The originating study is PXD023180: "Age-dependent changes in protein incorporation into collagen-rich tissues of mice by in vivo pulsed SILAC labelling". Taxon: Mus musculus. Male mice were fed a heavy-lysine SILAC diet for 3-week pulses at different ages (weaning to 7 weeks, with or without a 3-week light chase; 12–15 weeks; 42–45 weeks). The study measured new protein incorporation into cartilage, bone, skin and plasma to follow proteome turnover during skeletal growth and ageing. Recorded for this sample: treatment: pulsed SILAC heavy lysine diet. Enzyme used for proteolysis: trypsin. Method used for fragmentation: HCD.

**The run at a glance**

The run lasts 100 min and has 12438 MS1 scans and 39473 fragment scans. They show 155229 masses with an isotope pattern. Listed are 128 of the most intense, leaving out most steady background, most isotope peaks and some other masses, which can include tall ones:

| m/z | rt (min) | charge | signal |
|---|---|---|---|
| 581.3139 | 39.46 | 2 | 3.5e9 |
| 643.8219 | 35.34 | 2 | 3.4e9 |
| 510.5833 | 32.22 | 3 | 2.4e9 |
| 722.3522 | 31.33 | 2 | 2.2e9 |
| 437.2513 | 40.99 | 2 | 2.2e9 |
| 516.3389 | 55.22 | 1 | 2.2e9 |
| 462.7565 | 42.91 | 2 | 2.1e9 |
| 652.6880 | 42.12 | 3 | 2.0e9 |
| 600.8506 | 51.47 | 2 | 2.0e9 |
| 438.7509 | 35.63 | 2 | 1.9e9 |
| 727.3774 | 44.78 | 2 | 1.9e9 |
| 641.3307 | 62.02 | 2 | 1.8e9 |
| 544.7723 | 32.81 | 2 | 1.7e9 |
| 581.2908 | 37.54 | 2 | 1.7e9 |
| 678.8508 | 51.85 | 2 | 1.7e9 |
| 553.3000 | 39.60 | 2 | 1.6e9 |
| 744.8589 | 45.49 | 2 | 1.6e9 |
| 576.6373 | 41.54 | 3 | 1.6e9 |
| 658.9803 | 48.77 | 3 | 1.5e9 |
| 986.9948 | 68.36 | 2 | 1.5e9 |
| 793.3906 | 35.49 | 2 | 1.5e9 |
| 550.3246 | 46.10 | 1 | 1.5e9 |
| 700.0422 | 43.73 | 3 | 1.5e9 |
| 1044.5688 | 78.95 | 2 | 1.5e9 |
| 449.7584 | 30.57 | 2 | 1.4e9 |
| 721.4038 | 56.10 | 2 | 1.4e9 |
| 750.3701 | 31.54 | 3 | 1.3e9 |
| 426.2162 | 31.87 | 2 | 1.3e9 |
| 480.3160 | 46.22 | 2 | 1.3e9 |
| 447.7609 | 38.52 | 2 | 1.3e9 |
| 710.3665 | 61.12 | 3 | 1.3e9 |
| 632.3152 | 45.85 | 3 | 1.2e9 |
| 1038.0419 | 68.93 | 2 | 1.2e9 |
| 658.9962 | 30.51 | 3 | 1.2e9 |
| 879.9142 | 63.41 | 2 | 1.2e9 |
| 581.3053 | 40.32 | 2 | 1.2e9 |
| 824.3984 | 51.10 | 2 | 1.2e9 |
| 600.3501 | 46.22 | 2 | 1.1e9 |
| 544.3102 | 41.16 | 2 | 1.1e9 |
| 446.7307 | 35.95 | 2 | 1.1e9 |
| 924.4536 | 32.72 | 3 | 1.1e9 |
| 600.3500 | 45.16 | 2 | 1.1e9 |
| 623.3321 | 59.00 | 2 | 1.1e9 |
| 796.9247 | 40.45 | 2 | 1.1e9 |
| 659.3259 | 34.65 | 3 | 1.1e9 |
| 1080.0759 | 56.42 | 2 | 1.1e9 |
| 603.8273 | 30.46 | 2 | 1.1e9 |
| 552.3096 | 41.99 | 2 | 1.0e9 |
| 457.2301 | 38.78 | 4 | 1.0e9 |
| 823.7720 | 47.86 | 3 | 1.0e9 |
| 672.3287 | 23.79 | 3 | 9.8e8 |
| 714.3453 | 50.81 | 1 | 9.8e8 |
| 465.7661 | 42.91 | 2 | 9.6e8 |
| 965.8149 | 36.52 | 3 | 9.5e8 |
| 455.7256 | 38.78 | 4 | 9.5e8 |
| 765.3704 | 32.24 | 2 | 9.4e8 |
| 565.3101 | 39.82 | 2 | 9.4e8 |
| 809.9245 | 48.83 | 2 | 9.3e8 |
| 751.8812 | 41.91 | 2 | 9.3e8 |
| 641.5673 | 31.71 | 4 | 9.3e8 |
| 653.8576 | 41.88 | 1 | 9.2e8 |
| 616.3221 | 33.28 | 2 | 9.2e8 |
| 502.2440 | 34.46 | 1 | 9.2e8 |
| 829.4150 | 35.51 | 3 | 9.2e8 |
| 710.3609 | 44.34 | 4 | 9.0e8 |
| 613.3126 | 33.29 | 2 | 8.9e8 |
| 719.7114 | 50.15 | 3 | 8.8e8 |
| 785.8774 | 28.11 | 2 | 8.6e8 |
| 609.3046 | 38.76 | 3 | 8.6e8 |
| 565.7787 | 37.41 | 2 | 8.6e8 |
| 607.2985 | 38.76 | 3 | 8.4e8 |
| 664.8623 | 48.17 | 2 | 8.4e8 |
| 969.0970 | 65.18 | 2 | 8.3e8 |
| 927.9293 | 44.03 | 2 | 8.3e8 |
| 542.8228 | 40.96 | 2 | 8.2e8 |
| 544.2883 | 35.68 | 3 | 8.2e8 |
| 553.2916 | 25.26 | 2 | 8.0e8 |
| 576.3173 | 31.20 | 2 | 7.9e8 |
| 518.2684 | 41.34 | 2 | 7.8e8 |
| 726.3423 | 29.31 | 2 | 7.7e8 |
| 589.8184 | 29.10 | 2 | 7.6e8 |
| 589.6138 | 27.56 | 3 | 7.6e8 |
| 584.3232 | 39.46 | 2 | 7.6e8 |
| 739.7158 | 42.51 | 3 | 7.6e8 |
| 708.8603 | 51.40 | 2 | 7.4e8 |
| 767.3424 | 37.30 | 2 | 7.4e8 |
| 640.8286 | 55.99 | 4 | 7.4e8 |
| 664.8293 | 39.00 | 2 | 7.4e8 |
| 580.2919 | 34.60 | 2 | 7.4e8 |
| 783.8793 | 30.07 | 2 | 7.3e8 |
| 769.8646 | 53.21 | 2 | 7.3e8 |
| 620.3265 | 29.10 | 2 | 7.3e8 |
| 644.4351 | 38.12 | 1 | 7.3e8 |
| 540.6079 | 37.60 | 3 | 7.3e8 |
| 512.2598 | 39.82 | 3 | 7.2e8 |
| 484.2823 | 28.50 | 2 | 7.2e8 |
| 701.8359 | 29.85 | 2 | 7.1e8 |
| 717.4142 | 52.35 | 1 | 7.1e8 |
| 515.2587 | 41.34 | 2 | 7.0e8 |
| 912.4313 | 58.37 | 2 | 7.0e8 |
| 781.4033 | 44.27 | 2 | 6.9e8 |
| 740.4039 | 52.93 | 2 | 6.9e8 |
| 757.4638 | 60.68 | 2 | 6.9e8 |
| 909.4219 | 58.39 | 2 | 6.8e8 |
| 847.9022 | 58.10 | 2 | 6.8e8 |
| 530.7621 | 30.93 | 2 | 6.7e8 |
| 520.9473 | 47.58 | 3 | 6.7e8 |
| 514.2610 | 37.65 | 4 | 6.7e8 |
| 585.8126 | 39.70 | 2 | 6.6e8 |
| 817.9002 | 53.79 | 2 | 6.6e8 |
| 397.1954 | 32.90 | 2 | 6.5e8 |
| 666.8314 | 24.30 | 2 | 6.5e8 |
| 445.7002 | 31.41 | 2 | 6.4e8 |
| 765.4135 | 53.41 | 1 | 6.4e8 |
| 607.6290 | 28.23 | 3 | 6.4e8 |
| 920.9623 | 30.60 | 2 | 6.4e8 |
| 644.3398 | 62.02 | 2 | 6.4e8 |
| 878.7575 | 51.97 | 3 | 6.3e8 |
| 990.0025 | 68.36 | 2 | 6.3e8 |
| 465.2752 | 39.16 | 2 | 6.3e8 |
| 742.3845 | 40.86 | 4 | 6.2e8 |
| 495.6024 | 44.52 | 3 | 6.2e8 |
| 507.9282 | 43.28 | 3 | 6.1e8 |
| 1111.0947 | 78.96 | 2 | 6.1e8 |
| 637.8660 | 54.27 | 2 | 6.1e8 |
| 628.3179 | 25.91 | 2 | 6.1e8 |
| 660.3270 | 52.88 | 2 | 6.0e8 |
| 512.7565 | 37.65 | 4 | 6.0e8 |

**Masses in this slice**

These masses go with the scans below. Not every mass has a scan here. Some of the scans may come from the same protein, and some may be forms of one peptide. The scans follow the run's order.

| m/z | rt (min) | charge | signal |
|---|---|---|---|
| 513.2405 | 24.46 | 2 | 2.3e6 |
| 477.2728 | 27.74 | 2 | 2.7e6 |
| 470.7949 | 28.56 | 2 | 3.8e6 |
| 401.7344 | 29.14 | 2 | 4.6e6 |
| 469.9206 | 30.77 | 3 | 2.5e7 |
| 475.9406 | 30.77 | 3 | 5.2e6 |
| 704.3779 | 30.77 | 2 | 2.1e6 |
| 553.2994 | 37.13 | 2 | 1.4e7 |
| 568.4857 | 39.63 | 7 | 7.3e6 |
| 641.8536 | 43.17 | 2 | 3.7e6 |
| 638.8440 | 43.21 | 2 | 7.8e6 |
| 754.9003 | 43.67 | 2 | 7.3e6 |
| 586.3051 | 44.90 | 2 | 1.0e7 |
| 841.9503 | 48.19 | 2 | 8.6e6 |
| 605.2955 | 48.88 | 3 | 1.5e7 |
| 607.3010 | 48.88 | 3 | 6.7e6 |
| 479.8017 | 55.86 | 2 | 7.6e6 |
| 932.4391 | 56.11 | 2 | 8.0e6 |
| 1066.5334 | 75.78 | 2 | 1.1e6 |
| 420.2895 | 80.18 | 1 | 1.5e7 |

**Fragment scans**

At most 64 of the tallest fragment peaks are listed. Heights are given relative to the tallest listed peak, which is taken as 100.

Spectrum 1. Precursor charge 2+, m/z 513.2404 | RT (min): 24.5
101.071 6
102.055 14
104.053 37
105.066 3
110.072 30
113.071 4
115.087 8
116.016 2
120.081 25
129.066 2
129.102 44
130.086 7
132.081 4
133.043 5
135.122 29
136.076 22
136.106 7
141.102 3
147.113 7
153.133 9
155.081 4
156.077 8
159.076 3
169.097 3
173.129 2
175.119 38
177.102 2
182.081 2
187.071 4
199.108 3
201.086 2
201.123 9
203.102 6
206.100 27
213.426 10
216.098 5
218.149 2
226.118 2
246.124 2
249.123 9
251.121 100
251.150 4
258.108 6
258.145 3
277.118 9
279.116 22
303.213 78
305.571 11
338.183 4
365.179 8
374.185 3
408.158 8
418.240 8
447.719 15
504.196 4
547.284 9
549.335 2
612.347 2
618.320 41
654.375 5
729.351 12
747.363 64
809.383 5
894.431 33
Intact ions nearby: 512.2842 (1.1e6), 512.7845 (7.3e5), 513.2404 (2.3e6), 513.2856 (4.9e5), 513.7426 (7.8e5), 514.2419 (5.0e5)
Proposed peptides: {"MFEAEDKR": "99%"}
From: Titin (Ttn, A2ASS6)
Fragment annotation:
175.119	y(1) +R
303.213	y(2) +K
418.240	y(3) +D
547.284	y(4) +E
618.320	y(5) +A
747.363	y(6) +E
374.185	y(6)++
894.431	y(7) +F
447.719	y(7)++
279.116	b(2) +MF
408.158	b(3) +E
729.351	y(6)-H2O
365.179	y(6)-H2O++
251.121	a(2)
201.086	int. EA
249.123	int. FE-CO
277.118	int. FE
102.055	imm E
104.053	imm M
120.081	imm F

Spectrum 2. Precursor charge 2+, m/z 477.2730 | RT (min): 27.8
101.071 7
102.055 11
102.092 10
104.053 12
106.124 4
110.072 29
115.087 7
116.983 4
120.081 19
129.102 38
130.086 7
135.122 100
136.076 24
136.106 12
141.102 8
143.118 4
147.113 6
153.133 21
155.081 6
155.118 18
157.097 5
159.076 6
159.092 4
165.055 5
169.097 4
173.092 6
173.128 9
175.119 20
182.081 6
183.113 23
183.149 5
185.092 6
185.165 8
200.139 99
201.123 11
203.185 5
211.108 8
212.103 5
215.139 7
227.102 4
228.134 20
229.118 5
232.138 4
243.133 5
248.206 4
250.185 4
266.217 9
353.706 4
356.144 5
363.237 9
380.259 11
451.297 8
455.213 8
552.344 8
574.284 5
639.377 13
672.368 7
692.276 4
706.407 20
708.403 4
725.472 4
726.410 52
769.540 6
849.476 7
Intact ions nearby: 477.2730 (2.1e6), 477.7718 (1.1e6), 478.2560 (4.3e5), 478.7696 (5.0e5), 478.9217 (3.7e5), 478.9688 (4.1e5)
Proposed peptides: {"NLSSTANLK(+6.02)": "99%"}
From: Titin (Ttn, A2ASS6)
Fragment annotation:
153.133	y(1) +K(+6.02)
266.217	y(2) +L
380.259	y(3) +N
451.297	y(4) +A
552.344	y(5) +T
639.377	y(6) +S
726.410	y(7) +S
228.134	b(2) +NL
574.284	b(6)
135.122	y(1)-H2O
136.106	y(1)-NH3
248.206	y(2)-H2O
363.237	y(3)-NH3
708.403	y(7)-H2O
211.108	b(2)-NH3
200.139	a(2)

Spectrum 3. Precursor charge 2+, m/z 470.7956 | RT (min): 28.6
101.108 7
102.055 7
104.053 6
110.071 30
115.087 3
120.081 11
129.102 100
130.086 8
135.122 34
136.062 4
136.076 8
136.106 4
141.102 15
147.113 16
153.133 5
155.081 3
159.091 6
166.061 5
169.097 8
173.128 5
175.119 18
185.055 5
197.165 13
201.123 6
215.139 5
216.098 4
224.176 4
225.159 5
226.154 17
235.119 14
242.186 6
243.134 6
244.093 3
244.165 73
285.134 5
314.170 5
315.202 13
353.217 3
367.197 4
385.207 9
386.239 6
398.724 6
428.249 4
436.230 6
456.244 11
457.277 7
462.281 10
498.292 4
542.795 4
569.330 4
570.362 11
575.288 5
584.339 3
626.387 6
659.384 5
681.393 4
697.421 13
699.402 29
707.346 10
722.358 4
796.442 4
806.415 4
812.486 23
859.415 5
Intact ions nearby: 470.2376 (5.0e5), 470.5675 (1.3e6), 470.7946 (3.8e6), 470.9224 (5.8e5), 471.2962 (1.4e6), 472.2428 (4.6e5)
Proposed peptides: {"KLELAAAPK": "99%"}
From: Titin (Ttn, A2ASS6)
Fragment annotation:
147.113	y(1) +K
244.165	y(2) +P
315.202	y(3) +A
386.239	y(4) +A
457.277	y(5) +A
570.362	y(6) +L
699.402	y(7) +E
812.486	y(8) +L
242.186	b(2) +KL
626.387	b(6)
697.421	b(7) +A
129.102	y(1)-H2O
130.086	y(1)-NH3
226.154	y(2)-H2O
681.393	y(7)-H2O
224.176	b(2)-H2O
225.159	b(2)-NH3
353.217	b(3)-H2O
101.108	a(1)
462.281	parent-NH3++
314.170	int. ELA
385.207	int. ELAA
102.055	imm E

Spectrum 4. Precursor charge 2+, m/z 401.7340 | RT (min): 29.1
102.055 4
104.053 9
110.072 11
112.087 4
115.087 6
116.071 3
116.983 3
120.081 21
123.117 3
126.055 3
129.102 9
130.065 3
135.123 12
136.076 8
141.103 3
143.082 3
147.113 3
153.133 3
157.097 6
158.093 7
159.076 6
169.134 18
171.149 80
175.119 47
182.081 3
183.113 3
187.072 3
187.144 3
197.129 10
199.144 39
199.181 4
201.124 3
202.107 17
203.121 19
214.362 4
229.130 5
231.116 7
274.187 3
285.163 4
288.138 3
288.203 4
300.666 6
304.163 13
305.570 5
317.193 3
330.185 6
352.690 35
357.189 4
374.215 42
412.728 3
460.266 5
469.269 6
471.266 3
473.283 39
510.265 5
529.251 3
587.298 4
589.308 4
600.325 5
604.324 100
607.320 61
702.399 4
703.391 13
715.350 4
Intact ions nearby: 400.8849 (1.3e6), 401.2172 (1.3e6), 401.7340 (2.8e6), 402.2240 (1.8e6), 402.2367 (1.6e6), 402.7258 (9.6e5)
Proposed peptides: {"VVMVGAAR": "99%"}
From: Titin (Ttn, A2ASS6)
Fragment annotation:
175.119	y(1) +R
317.193	y(3) +AA
374.215	y(4) +G
473.283	y(5) +V
604.324	y(6) +M
703.391	y(7) +V
199.144	b(2) +VV
330.185	b(3) +M
158.093	y(1)-NH3
229.130	y(2)-NH3
357.189	y(4)-NH3
587.298	y(6)-NH3
171.149	a(2)
115.087	int. AA-CO
129.102	int. VG-CO
143.082	int. AA
157.097	int. VG
203.121	int. VM-CO
231.116	int. VM
288.138	int. MVG
104.053	imm M
112.087	imm R-NH3

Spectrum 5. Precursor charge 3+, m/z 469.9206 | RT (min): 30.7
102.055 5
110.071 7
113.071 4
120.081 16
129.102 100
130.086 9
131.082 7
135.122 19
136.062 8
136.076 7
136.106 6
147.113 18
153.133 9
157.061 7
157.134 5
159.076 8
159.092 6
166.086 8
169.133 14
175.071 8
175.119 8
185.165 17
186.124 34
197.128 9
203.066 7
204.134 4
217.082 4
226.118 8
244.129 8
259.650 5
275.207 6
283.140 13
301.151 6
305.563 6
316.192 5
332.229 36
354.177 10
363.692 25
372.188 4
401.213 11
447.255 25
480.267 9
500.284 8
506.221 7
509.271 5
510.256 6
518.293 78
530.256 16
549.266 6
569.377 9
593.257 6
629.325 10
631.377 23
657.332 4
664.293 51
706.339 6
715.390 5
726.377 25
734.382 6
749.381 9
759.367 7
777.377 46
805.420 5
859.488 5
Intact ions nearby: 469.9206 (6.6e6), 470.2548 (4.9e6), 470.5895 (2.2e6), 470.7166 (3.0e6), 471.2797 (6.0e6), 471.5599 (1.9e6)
Proposed peptides: {"ASDKFDIIADGKK": "99%"}
From: Titin (Ttn, A2ASS6)
Fragment annotation:
147.113	y(1) +K
275.207	y(2) +K
332.229	y(3) +G
447.255	y(4) +D
518.293	y(5) +A
259.650	y(5)++
631.377	y(6) +I
316.192	y(6)++
859.488	y(8) +DI
159.076	b(2) +AS
549.266	b(5) +DKF
664.293	b(6) +D
777.377	b(7) +I
129.102	y(1)-H2O
130.086	y(1)-NH3
500.284	y(5)-H2O
759.367	b(7)-H2O
530.256	b(10)-NH3++
131.082	a(2)
749.381	a(7)
175.071	int. SD-CO
186.124	int. GK
203.066	int. SD
244.129	int. DK
301.151	int. DGK
372.188	int. ADGK
506.221	int. DKFD
120.081	imm F

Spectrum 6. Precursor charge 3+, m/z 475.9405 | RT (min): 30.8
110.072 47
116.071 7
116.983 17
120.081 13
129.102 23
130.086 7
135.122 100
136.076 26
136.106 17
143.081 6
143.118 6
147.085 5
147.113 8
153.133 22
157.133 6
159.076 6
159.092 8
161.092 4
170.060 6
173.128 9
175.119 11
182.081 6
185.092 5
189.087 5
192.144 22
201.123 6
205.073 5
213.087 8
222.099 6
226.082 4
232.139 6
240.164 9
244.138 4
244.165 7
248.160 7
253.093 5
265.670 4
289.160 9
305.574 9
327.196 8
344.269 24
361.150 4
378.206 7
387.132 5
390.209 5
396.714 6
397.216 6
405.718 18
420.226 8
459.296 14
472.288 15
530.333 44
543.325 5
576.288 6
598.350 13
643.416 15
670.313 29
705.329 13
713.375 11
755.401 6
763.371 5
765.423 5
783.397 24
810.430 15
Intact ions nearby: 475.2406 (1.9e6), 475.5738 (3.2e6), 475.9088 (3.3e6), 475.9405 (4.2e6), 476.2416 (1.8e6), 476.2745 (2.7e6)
Proposed peptides: {"ASDK(+6.02)FDIIADGK(+6.02)K(+6.02)": "99%"}
From: Titin (Ttn, A2ASS6)
Fragment annotation:
153.133	y(1) +K(+6.02)
344.269	y(3) +GK(+6.02)
459.296	y(4) +D
530.333	y(5) +A
265.670	y(5)++
643.416	y(6) +I
159.076	b(2) +AS
670.313	b(6)
783.397	b(7) +I
135.122	y(1)-H2O
136.106	y(1)-NH3
390.209	b(4)-H2O
755.401	a(7)
378.206	int. ADGK(+6.02)
397.216	int. DK(+6.02)F
120.081	imm F

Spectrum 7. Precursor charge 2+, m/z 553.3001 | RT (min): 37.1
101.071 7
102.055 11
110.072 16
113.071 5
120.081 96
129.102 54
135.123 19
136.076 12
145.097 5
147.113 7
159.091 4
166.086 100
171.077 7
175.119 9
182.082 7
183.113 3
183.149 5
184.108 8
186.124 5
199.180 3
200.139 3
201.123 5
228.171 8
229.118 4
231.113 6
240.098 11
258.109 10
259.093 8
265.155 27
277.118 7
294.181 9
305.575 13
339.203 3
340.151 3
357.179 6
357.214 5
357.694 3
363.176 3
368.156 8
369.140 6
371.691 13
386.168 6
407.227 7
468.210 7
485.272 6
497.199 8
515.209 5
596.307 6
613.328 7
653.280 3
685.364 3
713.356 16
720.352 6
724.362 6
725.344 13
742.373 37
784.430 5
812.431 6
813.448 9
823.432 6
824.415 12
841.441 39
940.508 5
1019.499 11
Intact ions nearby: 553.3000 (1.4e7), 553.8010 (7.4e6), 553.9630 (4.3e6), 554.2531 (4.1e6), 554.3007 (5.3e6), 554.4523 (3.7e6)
Proposed peptides: {"VKEQQEVVF": "98%"}
From: Titin (Ttn, A2ASS6)
Fragment annotation:
166.086	y(1) +F
265.155	y(2) +V
228.171	b(2) +VK
357.214	b(3) +E
485.272	b(4) +Q
613.328	b(5) +Q
742.373	b(6) +E
371.691	b(6)++
841.441	b(7) +V
940.508	b(8) +V
339.203	b(3)-H2O
596.307	b(5)-NH3
724.362	b(6)-H2O
725.344	b(6)-NH3
363.176	b(6)-NH3++
823.432	b(7)-H2O
824.415	b(7)-NH3
813.448	a(7)
201.123	int. EV-CO
229.118	int. EV
240.098	int. EQ-H2O
258.109	int. EQ
357.179	int. QEV
368.156	int. EQQ-H2O
386.168	int. EQQ
515.209	int. EQQE
101.071	imm Q
102.055	imm E
120.081	imm F

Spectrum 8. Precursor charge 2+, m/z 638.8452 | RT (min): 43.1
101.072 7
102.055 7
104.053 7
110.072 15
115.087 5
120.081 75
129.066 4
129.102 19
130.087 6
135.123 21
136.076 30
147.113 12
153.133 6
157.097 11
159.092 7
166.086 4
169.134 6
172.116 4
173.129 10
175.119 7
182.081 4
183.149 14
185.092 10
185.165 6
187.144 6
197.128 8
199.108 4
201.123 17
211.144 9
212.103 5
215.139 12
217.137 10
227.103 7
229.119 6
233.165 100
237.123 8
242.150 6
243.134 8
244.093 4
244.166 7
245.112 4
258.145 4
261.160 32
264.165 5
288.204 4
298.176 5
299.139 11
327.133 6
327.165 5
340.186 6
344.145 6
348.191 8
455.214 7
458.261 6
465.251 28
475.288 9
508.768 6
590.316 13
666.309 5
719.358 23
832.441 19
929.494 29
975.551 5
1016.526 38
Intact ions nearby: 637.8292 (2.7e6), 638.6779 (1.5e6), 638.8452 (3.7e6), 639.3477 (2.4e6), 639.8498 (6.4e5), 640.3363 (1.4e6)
Proposed peptides: {"FISPLEDQTVK": "99%"}
From: Titin (Ttn, A2ASS6)
Fragment annotation:
147.113	y(1) +K
475.288	y(4) +QTV
590.316	y(5) +D
719.358	y(6) +E
832.441	y(7) +L
929.494	y(8) +P
465.251	y(8)++
1016.526	y(9) +S
508.768	y(9)++
261.160	b(2) +FI
348.191	b(3) +S
129.102	y(1)-H2O
130.087	y(1)-NH3
458.261	y(4)-NH3
233.165	a(2)
157.097	int. SP-CO
173.129	int. IS-CO
183.149	int. PL-CO
185.092	int. SP
201.123	int. IS
211.144	int. PL
215.139	int. LE-CO
243.134	int. LE
244.093	int. DQ
298.176	int. ISP
340.186	int. PLE
455.214	int. PLED
101.072	imm Q
102.055	imm E
120.081	imm F

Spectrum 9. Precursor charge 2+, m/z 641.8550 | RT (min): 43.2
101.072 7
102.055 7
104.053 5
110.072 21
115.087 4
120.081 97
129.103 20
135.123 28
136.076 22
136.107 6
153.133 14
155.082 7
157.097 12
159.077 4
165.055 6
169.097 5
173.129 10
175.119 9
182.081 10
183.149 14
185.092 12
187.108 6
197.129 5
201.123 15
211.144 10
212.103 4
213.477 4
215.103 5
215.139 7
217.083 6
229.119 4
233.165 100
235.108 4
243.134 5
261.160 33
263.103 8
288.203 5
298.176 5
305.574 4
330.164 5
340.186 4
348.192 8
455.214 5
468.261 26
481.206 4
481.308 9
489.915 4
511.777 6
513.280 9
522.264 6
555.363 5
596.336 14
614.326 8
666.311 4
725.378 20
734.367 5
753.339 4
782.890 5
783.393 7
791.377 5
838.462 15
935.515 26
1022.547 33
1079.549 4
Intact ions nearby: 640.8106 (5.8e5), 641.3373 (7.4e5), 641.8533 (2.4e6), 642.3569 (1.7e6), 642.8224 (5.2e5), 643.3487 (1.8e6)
Compared with scan 8, this peptide measures about 6.02 Da heavier. Recurring here: scan 8's b(2) and b(3). Moved by the same mass: scan 8's y(1) to 153.133, y(4) to 481.308, y(5) to 596.336, y(6) to 725.378, y(7) to 838.462.
Proposed peptides: {"FISPLEDQTVK(+6.02)": "99%"}
From: Titin (Ttn, A2ASS6)
Fragment annotation:
153.133	y(1) +K(+6.02)
481.308	y(4) +QTV
596.336	y(5) +D
725.378	y(6) +E
838.462	y(7) +L
935.515	y(8) +P
468.261	y(8)++
1022.547	y(9) +S
511.777	y(9)++
261.160	b(2) +FI
348.192	b(3) +S
135.123	y(1)-H2O
136.107	y(1)-NH3
233.165	a(2)
157.097	int. SP-CO
173.129	int. IS-CO
183.149	int. PL-CO
185.092	int. SP
201.123	int. IS
211.144	int. PL
215.139	int. LE-CO
243.134	int. LE
298.176	int. ISP
340.186	int. PLE
455.214	int. PLED
101.072	imm Q
102.055	imm E
120.081	imm F

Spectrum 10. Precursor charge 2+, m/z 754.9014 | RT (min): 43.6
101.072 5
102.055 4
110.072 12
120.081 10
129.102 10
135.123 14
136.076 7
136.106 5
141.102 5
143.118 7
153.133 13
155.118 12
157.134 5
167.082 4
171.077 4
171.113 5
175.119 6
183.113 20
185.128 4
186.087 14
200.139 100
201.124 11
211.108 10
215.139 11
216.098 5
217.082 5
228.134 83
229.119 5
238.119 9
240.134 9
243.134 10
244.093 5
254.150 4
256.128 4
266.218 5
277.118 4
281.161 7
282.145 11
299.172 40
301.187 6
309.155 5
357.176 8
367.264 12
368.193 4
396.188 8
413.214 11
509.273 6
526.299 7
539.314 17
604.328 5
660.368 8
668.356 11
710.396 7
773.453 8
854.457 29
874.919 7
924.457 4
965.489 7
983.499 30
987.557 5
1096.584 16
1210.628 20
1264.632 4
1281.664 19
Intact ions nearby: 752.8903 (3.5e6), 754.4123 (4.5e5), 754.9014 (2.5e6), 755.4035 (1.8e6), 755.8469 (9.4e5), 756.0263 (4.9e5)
Proposed peptides: {"NLANLEVSEGDTIK(+6.02)": "99%"}
From: Titin (Ttn, A2ASS6)
Fragment annotation:
153.133	y(1) +K(+6.02)
266.218	y(2) +I
367.264	y(3) +T
539.314	y(5) +GD
668.356	y(6) +E
854.457	y(8) +VS
983.499	y(9) +E
1096.584	y(10) +L
1210.628	y(11) +N
1281.664	y(12) +A
228.134	b(2) +NL
299.172	b(3) +A
413.214	b(4) +N
526.299	b(5) +L
135.123	y(1)-H2O
136.106	y(1)-NH3
965.489	y(9)-H2O
1264.632	y(12)-NH3
211.108	b(2)-NH3
281.161	b(3)-H2O
282.145	b(3)-NH3
396.188	b(4)-NH3
509.273	b(5)-NH3
200.139	a(2)
157.134	int. LA-CO
185.128	int. LA
186.087	int. AN
201.124	int. EV-CO
215.139	int. TI
217.082	int. SE
229.119	int. EV
243.134	int. LE
357.176	int. NLE
102.055	imm E

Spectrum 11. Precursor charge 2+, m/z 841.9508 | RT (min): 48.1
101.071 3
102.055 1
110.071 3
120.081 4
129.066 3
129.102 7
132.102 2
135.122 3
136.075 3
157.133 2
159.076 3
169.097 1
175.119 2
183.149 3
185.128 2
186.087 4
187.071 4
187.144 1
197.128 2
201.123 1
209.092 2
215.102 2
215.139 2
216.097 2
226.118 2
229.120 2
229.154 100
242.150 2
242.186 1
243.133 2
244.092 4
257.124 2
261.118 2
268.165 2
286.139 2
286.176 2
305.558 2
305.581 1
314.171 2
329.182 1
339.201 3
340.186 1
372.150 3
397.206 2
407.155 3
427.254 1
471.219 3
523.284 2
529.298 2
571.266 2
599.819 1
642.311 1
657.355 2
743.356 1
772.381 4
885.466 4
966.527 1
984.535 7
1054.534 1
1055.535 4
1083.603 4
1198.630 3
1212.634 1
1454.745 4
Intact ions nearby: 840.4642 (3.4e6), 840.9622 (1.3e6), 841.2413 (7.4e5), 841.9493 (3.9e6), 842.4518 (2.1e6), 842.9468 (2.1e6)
Proposed peptides: {"IKTADQDLVVDAGQPL": "99%"}
From: Titin (Ttn, A2ASS6)
Fragment annotation:
132.102	y(1) +L
229.154	y(2) +P
242.186	b(2) +IK
529.298	b(5) +TAD
657.355	b(6) +Q
772.381	b(7) +D
885.466	b(8) +L
984.535	b(9) +V
1083.603	b(10) +V
1198.630	b(11) +D
599.819	b(11)++
1454.745	b(14) +AGQ
339.201	y(3)-H2O
340.186	y(3)-NH3
397.206	y(4)-NH3
966.527	b(9)-H2O
129.066	int. AG
159.076	int. AD-CO
186.087	int. GQ
187.071	int. AD
201.123	int. DL-CO
215.102	int. VD
216.097	int. DQ-CO
226.118	int. QP
229.120	int. DL
244.092	int. DQ
257.124	int. AGQ
286.139	int. VDA
314.171	int. VVD
372.150	int. DAGQ
427.254	int. DLVV
101.071	imm Q

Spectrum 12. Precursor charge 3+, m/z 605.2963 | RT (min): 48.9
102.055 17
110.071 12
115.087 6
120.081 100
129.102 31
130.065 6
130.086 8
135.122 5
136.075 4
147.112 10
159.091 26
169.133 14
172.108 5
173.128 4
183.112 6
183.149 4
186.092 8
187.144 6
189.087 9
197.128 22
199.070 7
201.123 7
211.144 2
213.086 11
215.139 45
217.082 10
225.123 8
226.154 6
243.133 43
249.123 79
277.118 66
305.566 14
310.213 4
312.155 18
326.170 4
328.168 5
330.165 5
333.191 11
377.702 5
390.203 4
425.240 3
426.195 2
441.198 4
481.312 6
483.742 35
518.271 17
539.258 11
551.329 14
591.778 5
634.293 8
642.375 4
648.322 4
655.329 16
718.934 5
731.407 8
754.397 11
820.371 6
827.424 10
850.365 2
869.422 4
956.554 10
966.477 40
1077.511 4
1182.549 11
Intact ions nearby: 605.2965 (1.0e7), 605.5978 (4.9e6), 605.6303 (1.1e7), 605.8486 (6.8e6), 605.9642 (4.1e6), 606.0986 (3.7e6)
Proposed peptides: {"FEIELSEPDVHGQWK": "99%"}
From: Titin (Ttn, A2ASS6)
Fragment annotation:
147.112	y(1) +K
333.191	y(2) +W
518.271	y(4) +GQ
655.329	y(5) +H
328.168	y(5)++
754.397	y(6) +V
377.702	y(6)++
869.422	y(7) +D
966.477	y(8) +P
483.742	y(8)++
1182.549	y(10) +SE
591.778	y(10)++
648.322	y(11)++ +L
277.118	b(2) +FE
390.203	b(3) +I
129.102	y(1)-H2O
130.086	y(1)-NH3
1077.511	y(9)-H2O
539.258	y(9)-H2O++
249.123	a(2)
173.128	int. LS-CO
183.112	int. LS-H2O
189.087	int. SE-CO
199.070	int. SE-H2O
201.123	int. LS
213.086	int. PD
215.139	int. EI-CO
217.082	int. SE
225.123	int. EI-H2O
243.133	int. EI
312.155	int. PDV
330.165	int. ELS
441.198	int. EPDV
634.293	int. PDVHGQ
102.055	imm E
110.071	imm H
120.081	imm F
159.091	imm W

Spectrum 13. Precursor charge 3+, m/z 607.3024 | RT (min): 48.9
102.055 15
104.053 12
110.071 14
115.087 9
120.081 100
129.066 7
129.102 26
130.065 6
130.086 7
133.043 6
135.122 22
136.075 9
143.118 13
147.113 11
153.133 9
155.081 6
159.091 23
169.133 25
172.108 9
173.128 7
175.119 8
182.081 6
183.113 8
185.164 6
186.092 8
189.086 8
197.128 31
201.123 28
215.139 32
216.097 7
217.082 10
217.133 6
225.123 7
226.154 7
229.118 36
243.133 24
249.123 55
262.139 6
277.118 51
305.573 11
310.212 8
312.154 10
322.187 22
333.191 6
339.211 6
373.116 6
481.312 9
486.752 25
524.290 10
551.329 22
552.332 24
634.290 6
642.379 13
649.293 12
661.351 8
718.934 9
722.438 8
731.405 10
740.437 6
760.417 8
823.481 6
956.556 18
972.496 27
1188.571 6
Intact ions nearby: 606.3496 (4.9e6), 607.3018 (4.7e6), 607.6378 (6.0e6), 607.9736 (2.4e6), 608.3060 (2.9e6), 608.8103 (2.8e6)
Relative to scan 12, the neutral mass is about 6.02 Da heavier. Shared peaks include that scan's b(2). Shifted by that mass: scan 12's y(1) to 153.133, y(2) to 339.211, y(4) to 524.290, y(5) to 661.351, y(6) to 760.417.
Proposed peptides: {"FEIELSEPDVHGQWK(+6.02)": "99%"}
From: Titin (Ttn, A2ASS6)
Fragment annotation:
153.133	y(1) +K(+6.02)
339.211	y(2) +W
524.290	y(4) +GQ
661.351	y(5) +H
760.417	y(6) +V
972.496	y(8) +PD
486.752	y(8)++
1188.571	y(10) +SE
277.118	b(2) +FE
135.122	y(1)-H2O
322.187	y(2)-NH3
249.123	a(2)
312.154	int. PDV
634.290	int. PDVHGQ
102.055	imm E
110.071	imm H
120.081	imm F
159.091	imm W

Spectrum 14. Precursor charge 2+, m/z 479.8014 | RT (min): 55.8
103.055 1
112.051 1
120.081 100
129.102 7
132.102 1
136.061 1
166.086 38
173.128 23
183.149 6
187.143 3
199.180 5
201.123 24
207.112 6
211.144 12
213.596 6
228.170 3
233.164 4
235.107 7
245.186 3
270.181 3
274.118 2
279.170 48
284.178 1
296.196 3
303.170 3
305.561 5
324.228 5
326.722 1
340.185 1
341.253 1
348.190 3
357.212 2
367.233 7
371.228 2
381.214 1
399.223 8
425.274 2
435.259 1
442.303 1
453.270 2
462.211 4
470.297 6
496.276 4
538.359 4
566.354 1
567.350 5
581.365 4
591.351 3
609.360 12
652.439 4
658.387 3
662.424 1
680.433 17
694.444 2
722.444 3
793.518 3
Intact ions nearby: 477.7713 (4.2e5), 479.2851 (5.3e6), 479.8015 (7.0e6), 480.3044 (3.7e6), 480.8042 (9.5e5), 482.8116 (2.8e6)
Proposed peptides: {"VKELPLIF": "98%"}
From: Titin (Ttn, A2ASS6)
Fragment annotation:
166.086	y(1) +F
279.170	y(2) +I
228.170	b(2) +VK
357.212	b(3) +E
470.297	b(4) +L
567.350	b(5) +P
284.178	b(5)++
680.433	b(6) +L
793.518	b(7) +I
211.144	b(2)-NH3
340.185	b(3)-NH3
453.270	b(4)-NH3
662.424	b(6)-H2O
442.303	a(4)
652.439	a(6)
324.228	int. LPL
371.228	int. KEL
120.081	imm F

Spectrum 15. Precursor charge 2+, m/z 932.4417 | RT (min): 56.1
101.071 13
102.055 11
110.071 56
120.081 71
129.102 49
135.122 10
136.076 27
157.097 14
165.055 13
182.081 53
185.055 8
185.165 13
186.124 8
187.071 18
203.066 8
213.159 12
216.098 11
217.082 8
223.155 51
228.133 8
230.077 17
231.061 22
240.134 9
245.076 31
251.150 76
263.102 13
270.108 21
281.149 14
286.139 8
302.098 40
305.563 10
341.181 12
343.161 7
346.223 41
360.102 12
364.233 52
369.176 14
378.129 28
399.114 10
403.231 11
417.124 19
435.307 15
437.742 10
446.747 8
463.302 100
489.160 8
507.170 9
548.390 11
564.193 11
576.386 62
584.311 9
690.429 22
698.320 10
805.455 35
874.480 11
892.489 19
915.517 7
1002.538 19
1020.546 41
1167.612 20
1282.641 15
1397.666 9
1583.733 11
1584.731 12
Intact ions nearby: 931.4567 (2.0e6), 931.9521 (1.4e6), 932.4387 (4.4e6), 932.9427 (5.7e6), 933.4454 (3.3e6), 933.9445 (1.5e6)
Proposed peptides: {"HILVINDSQFDDEGVY": "99%"}
From: Titin (Ttn, A2ASS6)
Fragment annotation:
182.081	y(1) +Y
281.149	y(2) +V
251.150	b(2) +HI
364.233	b(3) +L
463.302	b(4) +V
576.386	b(5) +I
690.429	b(6) +N
805.455	b(7) +D
892.489	b(8) +S
446.747	b(8)++
1020.546	b(9) +Q
1167.612	b(10) +F
584.311	b(10)++
1282.641	b(11) +D
1397.666	b(12) +D
1583.733	b(14) +EG
346.223	b(3)-H2O
874.480	b(8)-H2O
437.742	b(8)-H2O++
1002.538	b(9)-H2O
223.155	a(2)
435.307	a(4)
548.390	a(5)
129.102	int. GV-CO
157.097	int. GV
185.055	int. DS-H2O
185.165	int. LV-CO
187.071	int. EG
203.066	int. DS
213.159	int. LV
216.098	int. SQ
217.082	int. DE-CO
228.133	int. IN
230.077	int. ND
231.061	int. DD
245.076	int. DE
263.102	int. FD
286.139	int. EGV
302.098	int. DEG
343.161	int. IND
360.102	int. DDE
378.129	int. FDD
417.124	int. DDEG
507.170	int. FDDE
101.071	imm Q
102.055	imm E
110.071	imm H
120.081	imm F
136.076	imm Y
1584.731	b(14) isotope

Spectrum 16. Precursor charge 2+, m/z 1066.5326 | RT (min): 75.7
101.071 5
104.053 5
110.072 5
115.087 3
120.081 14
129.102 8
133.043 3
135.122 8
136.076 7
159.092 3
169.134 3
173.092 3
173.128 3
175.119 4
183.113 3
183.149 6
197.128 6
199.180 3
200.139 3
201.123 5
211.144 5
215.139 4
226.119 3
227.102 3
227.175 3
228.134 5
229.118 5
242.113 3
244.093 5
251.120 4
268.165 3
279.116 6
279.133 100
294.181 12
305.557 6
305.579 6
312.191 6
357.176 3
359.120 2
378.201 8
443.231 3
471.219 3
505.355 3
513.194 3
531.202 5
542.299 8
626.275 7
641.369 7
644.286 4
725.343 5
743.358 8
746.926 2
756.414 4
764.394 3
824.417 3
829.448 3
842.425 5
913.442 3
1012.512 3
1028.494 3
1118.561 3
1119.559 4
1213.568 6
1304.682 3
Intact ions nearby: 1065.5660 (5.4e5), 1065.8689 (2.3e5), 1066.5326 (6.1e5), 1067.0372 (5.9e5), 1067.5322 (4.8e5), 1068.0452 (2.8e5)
Proposed peptides: {"TADQDLVVDAGQPLTMVVPY": "90%"}
From: Titin (Ttn, A2ASS6)
Fragment annotation:
279.133	y(2) +PY
378.201	y(3) +V
173.092	b(2) +TA
531.202	b(5) +DQD
644.286	b(6) +L
743.358	b(7) +V
842.425	b(8) +V
1028.494	b(10) +DA
1213.568	b(12) +GQ
513.194	b(5)-H2O
626.275	b(6)-H2O
725.343	b(7)-H2O
824.417	b(8)-H2O
169.134	int. VP-CO
183.149	int. PL-CO
197.128	int. VP
201.123	int. DL-CO
211.144	int. PL
215.139	int. LT
226.119	int. QP
229.118	int. DL
244.093	int. DQ
294.181	int. PLT-H2O
312.191	int. PLT
357.176	int. QDL
359.120	int. DQD
443.231	int. PLTM
542.299	int. PLTMV
641.369	int. PLTMVV
101.071	imm Q
104.053	imm M
136.076	imm Y

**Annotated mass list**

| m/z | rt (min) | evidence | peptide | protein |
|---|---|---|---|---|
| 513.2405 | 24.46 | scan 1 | MFEAEDKR | Ttn |
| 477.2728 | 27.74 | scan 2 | NLSSTANLK(+6.02) | Ttn |
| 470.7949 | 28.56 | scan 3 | KLELAAAPK | Ttn |
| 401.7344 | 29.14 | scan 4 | VVMVGAAR | Ttn |
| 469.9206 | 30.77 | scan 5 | ASDKFDIIADGKK | Ttn |
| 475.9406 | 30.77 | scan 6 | ASDK(+6.02)FDIIADGK(+6.02)K(+6.02) | Ttn |
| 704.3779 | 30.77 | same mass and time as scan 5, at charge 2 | ASDKFDIIADGKK | Ttn |
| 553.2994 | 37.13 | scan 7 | VKEQQEVVF | Ttn |
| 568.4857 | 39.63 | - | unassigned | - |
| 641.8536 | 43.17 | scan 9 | FISPLEDQTVK(+6.02) | Ttn |
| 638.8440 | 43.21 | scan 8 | FISPLEDQTVK | Ttn |
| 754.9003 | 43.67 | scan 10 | NLANLEVSEGDTIK(+6.02) | Ttn |
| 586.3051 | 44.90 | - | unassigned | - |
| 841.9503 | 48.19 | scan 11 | IKTADQDLVVDAGQPL | Ttn |
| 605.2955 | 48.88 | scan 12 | FEIELSEPDVHGQWK | Ttn |
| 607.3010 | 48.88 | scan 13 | FEIELSEPDVHGQWK(+6.02) | Ttn |
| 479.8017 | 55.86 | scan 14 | VKELPLIF | Ttn |
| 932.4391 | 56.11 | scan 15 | HILVINDSQFDDEGVY | Ttn |
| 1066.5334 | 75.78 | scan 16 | TADQDLVVDAGQPLTMVVPY | Ttn |
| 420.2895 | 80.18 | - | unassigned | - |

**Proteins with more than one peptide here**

- Scans 1, 2, 3, 4, 5, 6, 7, 8, 9, 10, 11, 12, 13, 14, 15 and 16: 13 peptides of Titin (Ttn, A2ASS6). These scans cover residues 13315-13343, 13365-13375, 13438-13446, 13559-13573, 13624-13631, 13699-13706, 14257-14270, 14411-14418, 14440-14448 and 14782-14812 of its 35213 residues.